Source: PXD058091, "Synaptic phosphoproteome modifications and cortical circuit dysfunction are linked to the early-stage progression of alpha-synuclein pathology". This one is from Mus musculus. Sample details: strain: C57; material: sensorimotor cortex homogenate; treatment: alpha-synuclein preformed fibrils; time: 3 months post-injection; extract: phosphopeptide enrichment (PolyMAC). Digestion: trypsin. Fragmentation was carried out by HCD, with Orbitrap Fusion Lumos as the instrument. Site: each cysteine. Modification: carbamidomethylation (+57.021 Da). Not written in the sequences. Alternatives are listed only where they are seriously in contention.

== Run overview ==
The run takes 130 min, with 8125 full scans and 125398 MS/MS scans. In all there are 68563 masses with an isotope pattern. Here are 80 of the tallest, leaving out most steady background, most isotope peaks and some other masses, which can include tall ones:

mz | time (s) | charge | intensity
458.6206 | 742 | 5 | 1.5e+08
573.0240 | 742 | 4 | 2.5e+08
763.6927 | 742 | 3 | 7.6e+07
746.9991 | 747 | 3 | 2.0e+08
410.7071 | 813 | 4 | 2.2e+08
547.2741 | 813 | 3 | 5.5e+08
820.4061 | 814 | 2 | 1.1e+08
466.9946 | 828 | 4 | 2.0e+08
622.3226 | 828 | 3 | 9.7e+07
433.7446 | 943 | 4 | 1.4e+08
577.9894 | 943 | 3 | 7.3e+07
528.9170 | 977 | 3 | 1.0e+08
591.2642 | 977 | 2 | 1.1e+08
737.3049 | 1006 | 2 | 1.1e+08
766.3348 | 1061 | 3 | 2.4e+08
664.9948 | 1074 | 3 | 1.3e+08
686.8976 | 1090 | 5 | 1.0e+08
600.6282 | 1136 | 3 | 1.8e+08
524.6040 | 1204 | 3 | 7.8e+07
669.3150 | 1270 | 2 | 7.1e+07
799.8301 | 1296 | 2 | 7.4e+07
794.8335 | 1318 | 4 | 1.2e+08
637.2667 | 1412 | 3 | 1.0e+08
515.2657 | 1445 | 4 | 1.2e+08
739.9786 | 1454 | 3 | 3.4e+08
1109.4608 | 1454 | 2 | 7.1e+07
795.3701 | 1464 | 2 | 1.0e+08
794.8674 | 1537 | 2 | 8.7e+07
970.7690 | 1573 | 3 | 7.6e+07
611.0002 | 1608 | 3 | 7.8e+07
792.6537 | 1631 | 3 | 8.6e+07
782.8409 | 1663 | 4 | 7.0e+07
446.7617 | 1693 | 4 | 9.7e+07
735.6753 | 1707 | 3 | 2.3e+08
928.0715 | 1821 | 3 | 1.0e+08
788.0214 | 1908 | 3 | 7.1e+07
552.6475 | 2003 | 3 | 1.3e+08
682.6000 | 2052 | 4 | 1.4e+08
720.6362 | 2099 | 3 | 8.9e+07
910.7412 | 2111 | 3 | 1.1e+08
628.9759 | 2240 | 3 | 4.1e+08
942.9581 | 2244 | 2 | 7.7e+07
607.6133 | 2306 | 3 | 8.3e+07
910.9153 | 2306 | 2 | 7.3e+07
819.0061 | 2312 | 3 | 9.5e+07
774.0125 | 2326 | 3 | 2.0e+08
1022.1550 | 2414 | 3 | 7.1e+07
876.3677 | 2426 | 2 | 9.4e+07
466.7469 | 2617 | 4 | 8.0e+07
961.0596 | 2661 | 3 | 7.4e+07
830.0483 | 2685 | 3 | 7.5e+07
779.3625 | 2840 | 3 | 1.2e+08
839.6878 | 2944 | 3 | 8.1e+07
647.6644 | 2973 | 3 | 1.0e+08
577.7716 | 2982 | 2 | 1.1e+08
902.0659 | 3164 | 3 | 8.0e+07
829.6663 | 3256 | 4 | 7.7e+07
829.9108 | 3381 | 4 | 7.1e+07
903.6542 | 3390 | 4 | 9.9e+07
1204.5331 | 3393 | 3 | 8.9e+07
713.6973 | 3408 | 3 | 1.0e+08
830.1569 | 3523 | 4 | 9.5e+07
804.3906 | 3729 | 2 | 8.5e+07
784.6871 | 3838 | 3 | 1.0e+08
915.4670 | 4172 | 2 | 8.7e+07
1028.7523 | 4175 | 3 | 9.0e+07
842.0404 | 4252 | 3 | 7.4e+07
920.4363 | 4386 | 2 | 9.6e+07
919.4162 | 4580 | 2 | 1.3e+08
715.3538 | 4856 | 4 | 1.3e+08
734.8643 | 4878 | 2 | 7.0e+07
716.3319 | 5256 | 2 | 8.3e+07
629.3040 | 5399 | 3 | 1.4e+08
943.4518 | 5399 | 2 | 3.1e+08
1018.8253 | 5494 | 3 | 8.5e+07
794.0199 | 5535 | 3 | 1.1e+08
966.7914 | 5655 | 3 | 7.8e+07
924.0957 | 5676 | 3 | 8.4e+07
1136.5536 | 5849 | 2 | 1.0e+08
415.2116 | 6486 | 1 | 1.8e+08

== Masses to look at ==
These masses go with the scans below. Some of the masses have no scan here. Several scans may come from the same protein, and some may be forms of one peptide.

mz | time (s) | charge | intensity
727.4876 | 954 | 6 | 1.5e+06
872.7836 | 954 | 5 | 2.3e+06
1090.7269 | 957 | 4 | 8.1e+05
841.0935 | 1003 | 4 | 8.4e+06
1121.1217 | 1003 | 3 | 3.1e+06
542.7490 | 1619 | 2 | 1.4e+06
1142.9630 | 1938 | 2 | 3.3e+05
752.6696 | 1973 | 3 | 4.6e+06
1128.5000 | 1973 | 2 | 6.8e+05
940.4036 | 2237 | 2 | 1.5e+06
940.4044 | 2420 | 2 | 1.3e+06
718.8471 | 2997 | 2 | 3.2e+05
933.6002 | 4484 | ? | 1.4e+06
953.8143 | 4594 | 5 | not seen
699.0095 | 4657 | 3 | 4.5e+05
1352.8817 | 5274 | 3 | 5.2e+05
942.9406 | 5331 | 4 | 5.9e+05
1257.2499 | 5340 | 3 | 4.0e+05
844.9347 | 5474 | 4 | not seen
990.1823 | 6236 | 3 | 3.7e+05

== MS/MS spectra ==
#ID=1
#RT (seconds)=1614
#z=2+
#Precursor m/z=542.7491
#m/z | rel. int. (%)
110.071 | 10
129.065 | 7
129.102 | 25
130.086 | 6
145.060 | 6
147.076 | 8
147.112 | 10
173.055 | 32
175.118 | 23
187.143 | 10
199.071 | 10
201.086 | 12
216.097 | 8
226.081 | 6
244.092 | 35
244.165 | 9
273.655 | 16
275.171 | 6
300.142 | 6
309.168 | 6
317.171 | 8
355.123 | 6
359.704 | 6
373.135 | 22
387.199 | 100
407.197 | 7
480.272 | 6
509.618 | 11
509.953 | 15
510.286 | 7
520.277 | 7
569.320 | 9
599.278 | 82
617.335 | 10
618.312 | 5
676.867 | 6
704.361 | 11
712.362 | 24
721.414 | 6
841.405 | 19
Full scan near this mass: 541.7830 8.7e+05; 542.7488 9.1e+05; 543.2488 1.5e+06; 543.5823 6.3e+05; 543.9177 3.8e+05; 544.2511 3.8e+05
Peak assignments:
mz,ion
129.07,int(GA)
145.06,a2
173.06,b2
175.12,y1
201.09,int(AE)
216.10,a3
226.08,b3-H2O
244.09,b3
300.14,y5 2+
355.12,b4-H2O
373.14,b4
387.20,y3
599.28,y5
712.36,y6
841.41,y7
Best hit: DGAELPDPDR, firm

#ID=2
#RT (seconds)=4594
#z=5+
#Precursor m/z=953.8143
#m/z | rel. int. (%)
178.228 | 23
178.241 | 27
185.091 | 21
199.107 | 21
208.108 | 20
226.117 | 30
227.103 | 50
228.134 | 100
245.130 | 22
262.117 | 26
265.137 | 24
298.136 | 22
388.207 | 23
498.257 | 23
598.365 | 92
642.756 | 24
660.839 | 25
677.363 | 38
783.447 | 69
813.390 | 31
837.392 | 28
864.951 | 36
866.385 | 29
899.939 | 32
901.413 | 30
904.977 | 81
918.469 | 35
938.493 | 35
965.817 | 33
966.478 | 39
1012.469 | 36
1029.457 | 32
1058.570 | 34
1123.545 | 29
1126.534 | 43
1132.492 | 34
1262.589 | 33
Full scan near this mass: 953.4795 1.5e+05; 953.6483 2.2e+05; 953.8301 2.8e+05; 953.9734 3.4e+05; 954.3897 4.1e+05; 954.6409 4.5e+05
Peak assignments: nothing assigned
Best hit: unassigned

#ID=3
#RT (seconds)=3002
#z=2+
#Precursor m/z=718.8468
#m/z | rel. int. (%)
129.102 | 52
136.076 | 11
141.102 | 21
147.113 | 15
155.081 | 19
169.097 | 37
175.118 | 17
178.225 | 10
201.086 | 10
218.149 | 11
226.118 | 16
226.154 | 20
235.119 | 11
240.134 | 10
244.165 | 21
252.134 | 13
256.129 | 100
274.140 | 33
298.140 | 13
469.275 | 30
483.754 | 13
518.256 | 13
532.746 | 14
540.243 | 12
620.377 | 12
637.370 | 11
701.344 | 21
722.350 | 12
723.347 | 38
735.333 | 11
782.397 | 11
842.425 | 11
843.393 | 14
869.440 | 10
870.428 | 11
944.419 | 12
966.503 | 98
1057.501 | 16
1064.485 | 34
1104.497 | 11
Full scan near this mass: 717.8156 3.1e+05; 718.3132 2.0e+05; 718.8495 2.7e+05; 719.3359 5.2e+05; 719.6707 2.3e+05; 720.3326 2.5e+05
Peak assignments:
mz,ion
129.10,y1-H2O
141.10,int(AP-CO)
147.11,y1
155.08,int(PG)
169.10,int(AP)
226.12,int(PGA)
226.15,y2-H2O
244.17,y2
256.13,b3-H2O
274.14,b3
469.28,y5
483.75,y10-H3PO4 2+
532.75,y10 2+
637.37,y7-H3PO4
966.50,y10-H3PO4
1064.49,y10
Best hit: SSVVPTMVS[Phospho]PGAPK, firm

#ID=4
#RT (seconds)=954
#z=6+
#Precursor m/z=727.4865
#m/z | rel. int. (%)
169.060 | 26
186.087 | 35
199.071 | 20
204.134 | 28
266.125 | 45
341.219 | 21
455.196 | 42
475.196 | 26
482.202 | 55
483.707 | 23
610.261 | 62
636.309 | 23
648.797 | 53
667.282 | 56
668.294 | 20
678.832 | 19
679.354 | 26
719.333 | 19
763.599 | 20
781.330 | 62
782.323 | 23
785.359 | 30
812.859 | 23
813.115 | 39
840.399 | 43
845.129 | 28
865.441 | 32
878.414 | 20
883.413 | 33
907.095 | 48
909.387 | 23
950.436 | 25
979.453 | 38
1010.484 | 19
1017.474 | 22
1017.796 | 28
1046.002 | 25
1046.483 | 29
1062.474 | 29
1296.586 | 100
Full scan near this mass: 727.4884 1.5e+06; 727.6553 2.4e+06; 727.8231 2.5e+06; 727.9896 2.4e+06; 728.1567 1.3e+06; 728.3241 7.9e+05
Peak assignments:
mz,ion
186.09,int(QG)
204.13,y2
266.13,b2
455.20,b8 2+
475.20,b9-NH3 2+
482.20,b4
483.71,b9 2+
610.26,b5
648.80,y11 2+
667.28,b6
781.33,b7
840.40,y23 3+
883.41,y24 3+
907.10,y25 3+
909.39,b8
1062.47,y9
1296.59,y11
Best hit: HQSEQGNQGQESDSEAEGEDKAAGSKEHIPHTEQQDQEGK, good

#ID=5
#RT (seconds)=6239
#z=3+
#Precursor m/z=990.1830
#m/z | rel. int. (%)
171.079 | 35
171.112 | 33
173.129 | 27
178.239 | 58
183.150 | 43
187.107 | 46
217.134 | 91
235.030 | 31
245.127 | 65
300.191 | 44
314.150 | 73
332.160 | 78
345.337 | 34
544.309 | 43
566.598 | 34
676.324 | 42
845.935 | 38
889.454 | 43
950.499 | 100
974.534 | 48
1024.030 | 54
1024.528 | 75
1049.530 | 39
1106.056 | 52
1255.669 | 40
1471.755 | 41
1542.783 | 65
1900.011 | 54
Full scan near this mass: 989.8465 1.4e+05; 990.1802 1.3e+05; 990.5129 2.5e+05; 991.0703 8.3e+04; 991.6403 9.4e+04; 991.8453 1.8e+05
Peak assignments: nothing assigned
Best hit: unidentified

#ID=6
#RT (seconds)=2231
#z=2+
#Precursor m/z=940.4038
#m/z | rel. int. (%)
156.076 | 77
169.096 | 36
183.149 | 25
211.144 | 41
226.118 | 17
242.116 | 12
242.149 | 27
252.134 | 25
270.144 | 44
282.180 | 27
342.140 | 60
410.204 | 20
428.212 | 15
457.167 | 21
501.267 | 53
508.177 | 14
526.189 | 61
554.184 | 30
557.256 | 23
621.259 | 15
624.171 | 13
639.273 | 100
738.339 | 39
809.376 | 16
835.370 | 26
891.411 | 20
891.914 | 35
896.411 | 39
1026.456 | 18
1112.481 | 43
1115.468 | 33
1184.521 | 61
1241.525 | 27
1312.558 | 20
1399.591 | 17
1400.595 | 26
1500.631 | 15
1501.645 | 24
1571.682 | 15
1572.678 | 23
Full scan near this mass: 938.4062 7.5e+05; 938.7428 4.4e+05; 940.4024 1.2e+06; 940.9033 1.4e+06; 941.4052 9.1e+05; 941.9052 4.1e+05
Peak assignments:
mz,ion
156.08,y1
169.10,int(PA)
183.15,a2
211.14,b2
252.13,int(PAT-H2O)
270.14,int(PAT)
282.18,b3
342.14,y3
428.21,int(PATSA)
457.17,y4
526.19,y5-H3PO4
557.26,int(PATSAE)
624.17,y5
639.27,y6-H3PO4
738.34,y7-H3PO4
809.38,y8-H3PO4
891.41,precursor-H3PO4 2+
891.91,precursor-H3PO4 2+ M+1
896.41,y9-H3PO4
1112.48,y11-H3PO4
1241.53,y12-H3PO4
1312.56,y13-H3PO4
1399.59,y14-H3PO4
1400.60,y14-H3PO4 M+1
1500.63,y15-H3PO4
1501.65,y15-H3PO4 M+1
1571.68,y16-H3PO4
1572.68,y16-H3PO4 M+1
Best hit: LPATSAESESAVIS[Phospho]DGEH, firm

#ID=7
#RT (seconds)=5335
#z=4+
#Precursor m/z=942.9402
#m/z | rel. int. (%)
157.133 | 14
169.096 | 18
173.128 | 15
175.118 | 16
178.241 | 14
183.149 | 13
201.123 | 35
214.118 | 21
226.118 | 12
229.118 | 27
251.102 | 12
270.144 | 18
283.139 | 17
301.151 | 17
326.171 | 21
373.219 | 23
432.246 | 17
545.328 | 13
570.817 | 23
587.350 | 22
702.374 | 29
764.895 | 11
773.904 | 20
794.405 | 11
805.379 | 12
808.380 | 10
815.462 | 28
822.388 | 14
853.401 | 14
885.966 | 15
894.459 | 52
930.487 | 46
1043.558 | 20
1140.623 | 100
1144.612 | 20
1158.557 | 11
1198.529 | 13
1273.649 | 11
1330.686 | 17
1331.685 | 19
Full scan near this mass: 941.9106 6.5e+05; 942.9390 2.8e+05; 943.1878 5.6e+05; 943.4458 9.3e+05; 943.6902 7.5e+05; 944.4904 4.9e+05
Peak assignments:
mz,ion
173.13,int(SL-CO)
175.12,y1
201.12,int(SL)
214.12,b2
229.12,int(ID)
283.14,b3-H2O
301.15,b3
326.17,int(PLD)
373.22,y3
570.82,y10 2+
587.35,y5
702.37,y6
815.46,y7
930.49,y8
1140.62,y10
Best hit: VNSLCTDDDS[Phospho]PHKQFSTSSIDLTPLDIDTLPTR, speculative; alternatively VNSLCTDDDSPHKQFSTSSIDLT[Phospho]PLDIDTLPTR, speculative; alternatively VNSLCTDDDSPHKQFS[Phospho]TSSIDLTPLDIDTLPTR, speculative; alternatively VNSLCTDDDSPHKQFSTSS[Phospho]IDLTPLDIDTLPTR, speculative

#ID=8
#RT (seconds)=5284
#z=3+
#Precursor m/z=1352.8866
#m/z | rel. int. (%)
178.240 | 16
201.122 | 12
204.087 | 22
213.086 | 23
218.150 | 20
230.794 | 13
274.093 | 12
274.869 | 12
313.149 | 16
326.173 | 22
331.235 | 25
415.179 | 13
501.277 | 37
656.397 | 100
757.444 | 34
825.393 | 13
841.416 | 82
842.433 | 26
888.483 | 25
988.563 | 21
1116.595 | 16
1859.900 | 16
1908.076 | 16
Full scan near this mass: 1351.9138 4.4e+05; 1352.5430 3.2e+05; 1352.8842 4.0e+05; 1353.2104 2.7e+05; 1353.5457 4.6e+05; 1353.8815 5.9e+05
Peak assignments:
mz,ion
201.12,a2
218.15,y2
326.17,int(PDI)
331.24,y3
656.40,y6
757.44,y7
888.48,y8
1116.60,y10
Best hit: IDEPNT[Phospho]PYHNMIGDDEDAYSDS[Phospho]EGNEVMTPDILAK picked at isotope +1, speculative; alternatively IDEPNT[Phospho]PYHNMIGDDEDAYS[Phospho]DSEGNEVMTPDILAK picked at isotope +1, speculative; alternatively IDEPNT[Phospho]PYHNMIGDDEDAY[Phospho]SDSEGNEVMTPDILAK picked at isotope +1, speculative; alternatively IDEPNT[Phospho]PY[Phospho]HNMIGDDEDAYSDSEGNEVMTPDILAK picked at isotope +1, speculative

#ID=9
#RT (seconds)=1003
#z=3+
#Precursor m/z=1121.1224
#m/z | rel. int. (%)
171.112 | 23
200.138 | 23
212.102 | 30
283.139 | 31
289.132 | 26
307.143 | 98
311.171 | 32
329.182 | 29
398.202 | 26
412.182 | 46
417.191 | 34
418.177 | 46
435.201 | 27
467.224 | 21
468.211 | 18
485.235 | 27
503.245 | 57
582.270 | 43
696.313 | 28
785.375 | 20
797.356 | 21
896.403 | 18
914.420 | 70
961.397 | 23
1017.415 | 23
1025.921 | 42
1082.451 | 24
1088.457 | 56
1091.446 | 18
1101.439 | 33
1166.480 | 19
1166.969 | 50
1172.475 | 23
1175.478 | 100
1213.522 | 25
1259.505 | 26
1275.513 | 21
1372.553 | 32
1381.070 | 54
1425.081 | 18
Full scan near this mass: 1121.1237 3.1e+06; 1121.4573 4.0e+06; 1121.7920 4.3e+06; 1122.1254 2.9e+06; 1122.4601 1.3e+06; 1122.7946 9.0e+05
Peak assignments:
mz,ion
200.14,b2
212.10,int(PN)
283.14,int(PNA)
289.13,y2-H2O
307.14,y2
311.17,b3-H2O
329.18,b3
398.20,b4-H2O
412.18,int(PNAE)
417.19,y3-H2O
418.18,y3-NH3
435.20,y3
485.24,b5-H2O
503.25,b5
582.27,y4
696.31,y5
785.38,b8
797.36,y6
896.40,b9-H2O
914.42,b9
961.40,y17-H3PO4 2+
1025.92,y18-H3PO4 2+
1088.46,precursor-H3PO4 3+
1101.44,y9
1172.48,y10
1175.48,y21-H3PO4 2+
1213.52,b12
1259.51,y11
1275.51,y23-H3PO4 2+
1381.07,y25-H3PO4 2+
Best hit: KAESSPNAEPSDEGNS[Phospho]REHSAGSCTNFQCK, good; alternatively KAESSPNAEPSDEGNSREHS[Phospho]AGSCTNFQCK, speculative

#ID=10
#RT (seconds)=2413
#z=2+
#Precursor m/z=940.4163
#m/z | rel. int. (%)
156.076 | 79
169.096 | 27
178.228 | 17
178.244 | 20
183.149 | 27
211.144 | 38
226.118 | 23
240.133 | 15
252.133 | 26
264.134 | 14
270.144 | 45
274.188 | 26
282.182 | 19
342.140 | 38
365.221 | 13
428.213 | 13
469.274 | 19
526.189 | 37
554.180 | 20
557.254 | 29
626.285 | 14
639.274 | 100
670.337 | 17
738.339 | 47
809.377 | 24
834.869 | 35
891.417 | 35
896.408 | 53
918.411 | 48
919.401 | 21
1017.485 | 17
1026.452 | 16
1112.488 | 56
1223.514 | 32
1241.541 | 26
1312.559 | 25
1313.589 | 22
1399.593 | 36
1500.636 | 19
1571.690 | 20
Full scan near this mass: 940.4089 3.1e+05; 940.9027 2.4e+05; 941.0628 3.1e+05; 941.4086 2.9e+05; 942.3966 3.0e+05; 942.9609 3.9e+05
Peak assignments:
mz,ion
156.08,y1
169.10,int(PA)
183.15,a2
211.14,b2
252.13,int(PAT-H2O)
270.14,int(PAT)
282.18,b3
342.14,y3
365.22,b4-H2O
428.21,int(PATSA)
526.19,y5-H2O
557.25,int(PATSAE)
639.27,y6-H2O
670.34,b7
738.34,y7-H2O
809.38,y8-H2O
834.87,y17-H3PO4 2+
891.42,precursor-H3PO4 2+
896.41,y9-H2O
1112.49,y11-H3PO4
1223.51,b12
1312.56,y13-H3PO4
1399.59,y14-H3PO4
1500.64,y15-H3PO4
1571.69,y16-H3PO4
Best hit: LPATSAES[Phospho]ESAVISN[Deamidated]GEH, tentative

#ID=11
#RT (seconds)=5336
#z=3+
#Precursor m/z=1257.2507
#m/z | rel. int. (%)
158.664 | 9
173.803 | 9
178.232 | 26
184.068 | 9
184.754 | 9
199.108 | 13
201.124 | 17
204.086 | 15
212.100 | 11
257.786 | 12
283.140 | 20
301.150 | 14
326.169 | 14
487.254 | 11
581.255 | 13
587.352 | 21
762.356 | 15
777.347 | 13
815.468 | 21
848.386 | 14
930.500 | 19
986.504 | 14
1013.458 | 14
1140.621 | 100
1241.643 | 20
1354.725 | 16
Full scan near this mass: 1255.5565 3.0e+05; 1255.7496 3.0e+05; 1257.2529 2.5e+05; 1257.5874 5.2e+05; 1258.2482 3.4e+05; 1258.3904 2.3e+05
Peak assignments:
mz,ion
199.11,int(TP)
201.12,int(SL)
283.14,b3-H2O
301.15,b3
326.17,int(PLD)
587.35,y5
815.47,y7
930.50,y8
1140.62,y10
Best hit: VNSLCTDDDS[Phospho]PHKQFSTSSIDLTPLDIDTLPTR picked at isotope +1, speculative; alternatively VNSLCTDDDSPHKQFSTSSIDLT[Phospho]PLDIDTLPTR picked at isotope +1, speculative; alternatively VNSLCTDDDSPHKQFSTSS[Phospho]IDLTPLDIDTLPTR picked at isotope +1, speculative; alternatively VNSLCTDDDSPHKQFSTS[Phospho]SIDLTPLDIDTLPTR picked at isotope +1, speculative

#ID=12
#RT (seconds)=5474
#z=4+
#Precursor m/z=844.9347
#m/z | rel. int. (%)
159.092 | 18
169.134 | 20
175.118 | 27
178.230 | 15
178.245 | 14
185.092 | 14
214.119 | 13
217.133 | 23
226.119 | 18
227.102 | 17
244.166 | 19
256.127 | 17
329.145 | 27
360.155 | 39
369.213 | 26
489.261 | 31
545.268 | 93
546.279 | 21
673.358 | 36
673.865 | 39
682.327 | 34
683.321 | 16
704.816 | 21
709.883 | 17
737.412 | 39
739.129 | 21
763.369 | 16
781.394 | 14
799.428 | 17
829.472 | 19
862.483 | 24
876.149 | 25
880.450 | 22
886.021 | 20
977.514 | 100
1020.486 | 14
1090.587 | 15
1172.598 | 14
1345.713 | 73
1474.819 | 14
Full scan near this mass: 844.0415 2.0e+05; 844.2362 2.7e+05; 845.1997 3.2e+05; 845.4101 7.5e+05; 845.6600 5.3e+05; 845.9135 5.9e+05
Peak assignments: nothing assigned
Best hit: no peptide assigned

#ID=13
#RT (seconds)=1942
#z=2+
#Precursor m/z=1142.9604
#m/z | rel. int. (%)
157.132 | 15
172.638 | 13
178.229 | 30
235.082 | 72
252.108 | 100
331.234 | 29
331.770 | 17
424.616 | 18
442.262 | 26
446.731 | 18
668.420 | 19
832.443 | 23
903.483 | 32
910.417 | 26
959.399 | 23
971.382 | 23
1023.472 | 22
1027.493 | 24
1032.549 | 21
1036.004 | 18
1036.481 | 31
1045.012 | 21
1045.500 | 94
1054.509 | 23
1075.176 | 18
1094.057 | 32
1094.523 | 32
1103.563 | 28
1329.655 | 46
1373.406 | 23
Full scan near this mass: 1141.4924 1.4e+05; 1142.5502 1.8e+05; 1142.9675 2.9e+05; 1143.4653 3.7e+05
Peak assignments:
mz,ion
235.08,b2-NH3
252.11,b2
331.23,y3
832.44,y10
903.48,y11
1103.56,y13
1329.66,y15
Best hit: NHPGS[Phospho]DTS[Phospho]PEAEASSGGGGVALK, fair; alternatively NHPGSDT[Phospho]S[Phospho]PEAEASSGGGGVALK, speculative; alternatively NHPGS[Phospho]DT[Phospho]SPEAEASSGGGGVALK, speculative

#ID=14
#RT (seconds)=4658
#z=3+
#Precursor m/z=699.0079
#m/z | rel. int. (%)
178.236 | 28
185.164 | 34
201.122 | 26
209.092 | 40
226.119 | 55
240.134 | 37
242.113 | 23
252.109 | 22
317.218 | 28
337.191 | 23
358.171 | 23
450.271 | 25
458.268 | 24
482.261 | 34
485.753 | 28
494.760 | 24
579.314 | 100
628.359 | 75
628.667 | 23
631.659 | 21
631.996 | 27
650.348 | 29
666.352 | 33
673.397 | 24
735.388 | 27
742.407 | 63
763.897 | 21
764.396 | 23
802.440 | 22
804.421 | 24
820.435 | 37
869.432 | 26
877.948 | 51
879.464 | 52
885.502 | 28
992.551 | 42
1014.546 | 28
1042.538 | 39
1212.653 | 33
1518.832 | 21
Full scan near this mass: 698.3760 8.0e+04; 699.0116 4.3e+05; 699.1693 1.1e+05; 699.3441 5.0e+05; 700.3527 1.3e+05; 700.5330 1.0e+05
Peak assignments:
mz,ion
226.12,b2-NH3
358.17,b3
458.27,y7 2+
666.35,precursor-H3PO4 3+
673.40,y5
763.90,y13-H3PO4 2+
764.40,y13-H3PO4 2+ M+1
802.44,y6
820.44,y14-H3PO4 2+
869.43,y14 2+
877.95,y15-H3PO4 2+
1212.65,y10-H3PO4
Best hit: NKDLEGQLS[Phospho]DLEQRLEK, good

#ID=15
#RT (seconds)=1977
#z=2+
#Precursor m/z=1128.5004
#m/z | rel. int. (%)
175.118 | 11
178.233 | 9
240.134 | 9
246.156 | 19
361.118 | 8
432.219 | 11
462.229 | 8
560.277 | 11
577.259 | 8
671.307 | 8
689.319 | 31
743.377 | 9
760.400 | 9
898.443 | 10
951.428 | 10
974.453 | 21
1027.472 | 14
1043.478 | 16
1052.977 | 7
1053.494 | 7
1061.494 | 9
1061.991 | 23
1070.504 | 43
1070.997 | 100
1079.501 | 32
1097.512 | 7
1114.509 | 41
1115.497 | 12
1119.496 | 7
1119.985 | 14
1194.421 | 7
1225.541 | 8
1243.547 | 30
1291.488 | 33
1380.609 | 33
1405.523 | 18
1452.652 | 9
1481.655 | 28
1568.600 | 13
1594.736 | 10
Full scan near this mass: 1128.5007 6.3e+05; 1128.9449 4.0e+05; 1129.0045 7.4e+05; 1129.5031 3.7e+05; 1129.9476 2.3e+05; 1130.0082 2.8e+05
Peak assignments:
mz,ion
175.12,y1
240.13,b2-NH3
246.16,y2
432.22,y4
560.28,y5
671.31,y6-H2O
689.32,y6
760.40,b7-H2O
898.44,b8-NH3
951.43,y18-H3PO4 2+
974.45,y9
1043.48,y10-H3PO4
1079.50,precursor-H3PO4 2+
1114.51,y11-H3PO4
1119.50,precursor-H2O 2+
1119.99,precursor-NH3 2+
1243.55,y12-H3PO4
1380.61,y13-H3PO4
1452.65,b13
1481.66,y14-H3PO4
1594.74,y15-H3PO4
Best hit: QKGSYLTHEAS[Phospho]GLDEQGEAR, firm

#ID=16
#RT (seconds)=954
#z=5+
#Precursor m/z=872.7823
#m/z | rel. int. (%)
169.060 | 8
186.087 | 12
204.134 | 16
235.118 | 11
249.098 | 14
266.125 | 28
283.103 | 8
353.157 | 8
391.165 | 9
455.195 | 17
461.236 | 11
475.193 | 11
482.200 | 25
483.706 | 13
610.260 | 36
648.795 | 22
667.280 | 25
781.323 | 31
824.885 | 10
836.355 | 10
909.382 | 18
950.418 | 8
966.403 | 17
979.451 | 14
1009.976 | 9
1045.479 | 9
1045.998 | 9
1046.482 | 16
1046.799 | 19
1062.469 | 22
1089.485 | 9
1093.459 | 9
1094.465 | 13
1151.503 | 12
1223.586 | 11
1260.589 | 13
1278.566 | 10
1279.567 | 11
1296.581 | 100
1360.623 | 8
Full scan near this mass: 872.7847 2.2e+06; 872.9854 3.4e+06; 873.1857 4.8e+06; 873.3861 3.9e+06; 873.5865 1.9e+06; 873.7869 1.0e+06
Same neutral mass as scan 4, at another charge and at about the same time. The peaks in common include scan 4's b7, b8, b8 2+, b9 2+, y2, y9, y11 and y11 2+.
Peak assignments:
mz,ion
186.09,int(QG)
204.13,y2
235.12,int(PH)
249.10,b2-NH3
266.13,b2
353.16,b3
391.17,b7 2+
455.20,b8 2+
461.24,y4
475.19,b9-NH3 2+
482.20,b4
483.71,b9 2+
610.26,b5
648.80,y11 2+
667.28,b6
781.32,b7
909.38,b8
966.40,b9
1009.98,y18 2+
1062.47,y9
1089.49,y30 3+
1094.47,b10
1278.57,y11-H2O
1279.57,y11-NH3
1296.58,y11
Best hit: HQSEQGNQGQESDSEAEGEDKAAGSKEHIPHTEQQDQEGK, good

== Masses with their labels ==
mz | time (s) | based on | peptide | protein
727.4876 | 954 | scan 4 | HQSEQGNQGQESDSEAEGEDKAAGSKEHIPHTEQQDQEGK | Sparcl1
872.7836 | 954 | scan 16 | HQSEQGNQGQESDSEAEGEDKAAGSKEHIPHTEQQDQEGK | Sparcl1
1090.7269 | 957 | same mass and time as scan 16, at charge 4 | HQSEQGNQGQESDSEAEGEDKAAGSKEHIPHTEQQDQEGK | Sparcl1
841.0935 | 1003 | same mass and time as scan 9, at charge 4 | KAESSPNAEPSDEGNS[Phospho]REHSAGSCTNFQCK (site uncertain) | Sparcl1
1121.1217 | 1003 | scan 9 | KAESSPNAEPSDEGNS[Phospho]REHSAGSCTNFQCK (site uncertain) | Sparcl1
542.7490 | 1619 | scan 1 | DGAELPDPDR | Cadm2
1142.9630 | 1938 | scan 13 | NHPGS[Phospho]DTS[Phospho]PEAEASSGGGGVALK (site uncertain) | Slc7a8
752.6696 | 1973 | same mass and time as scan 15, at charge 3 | QKGSYLTHEAS[Phospho]GLDEQGEAR | Cadm4
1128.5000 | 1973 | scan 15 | QKGSYLTHEAS[Phospho]GLDEQGEAR | Cadm4
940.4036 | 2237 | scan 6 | LPATSAESESAVIS[Phospho]DGEH | Hmgcs1 (or a close relative)
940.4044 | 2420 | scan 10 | LPATSAES[Phospho]ESAVISN[Deamidated]GEH (only a guess) | Hmgcs1, if the peptide is right
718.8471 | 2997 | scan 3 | SSVVPTMVS[Phospho]PGAPK | Akap6
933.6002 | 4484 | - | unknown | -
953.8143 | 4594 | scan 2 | unknown | -
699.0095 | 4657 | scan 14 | NKDLEGQLS[Phospho]DLEQRLEK | Homer1
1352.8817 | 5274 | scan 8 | IDEPNT[Phospho]PYHNMIGDDEDAYSDS[Phospho]EGNEVMTPDILAK picked at isotope +1 (only a guess) | Ppp1r2, if the peptide is right
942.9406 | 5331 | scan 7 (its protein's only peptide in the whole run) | VNSLCTDDDS[Phospho]PHKQFSTSSIDLTPLDIDTLPTR (only a guess) | Grid2, if the peptide is right (rests on one peptide)
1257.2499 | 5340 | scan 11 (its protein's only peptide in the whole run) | VNSLCTDDDS[Phospho]PHKQFSTSSIDLTPLDIDTLPTR picked at isotope +1 (only a guess) | Grid2, if the peptide is right (rests on one peptide)
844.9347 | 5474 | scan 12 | unknown | -
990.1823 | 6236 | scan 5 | unknown | -

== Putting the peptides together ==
- Scans 4, 9 and 16: 2 peptides of SPARC-like protein 1 (Sparcl1, P70663). These scans cover residues 259-298 and 396-425 of its 650 residues.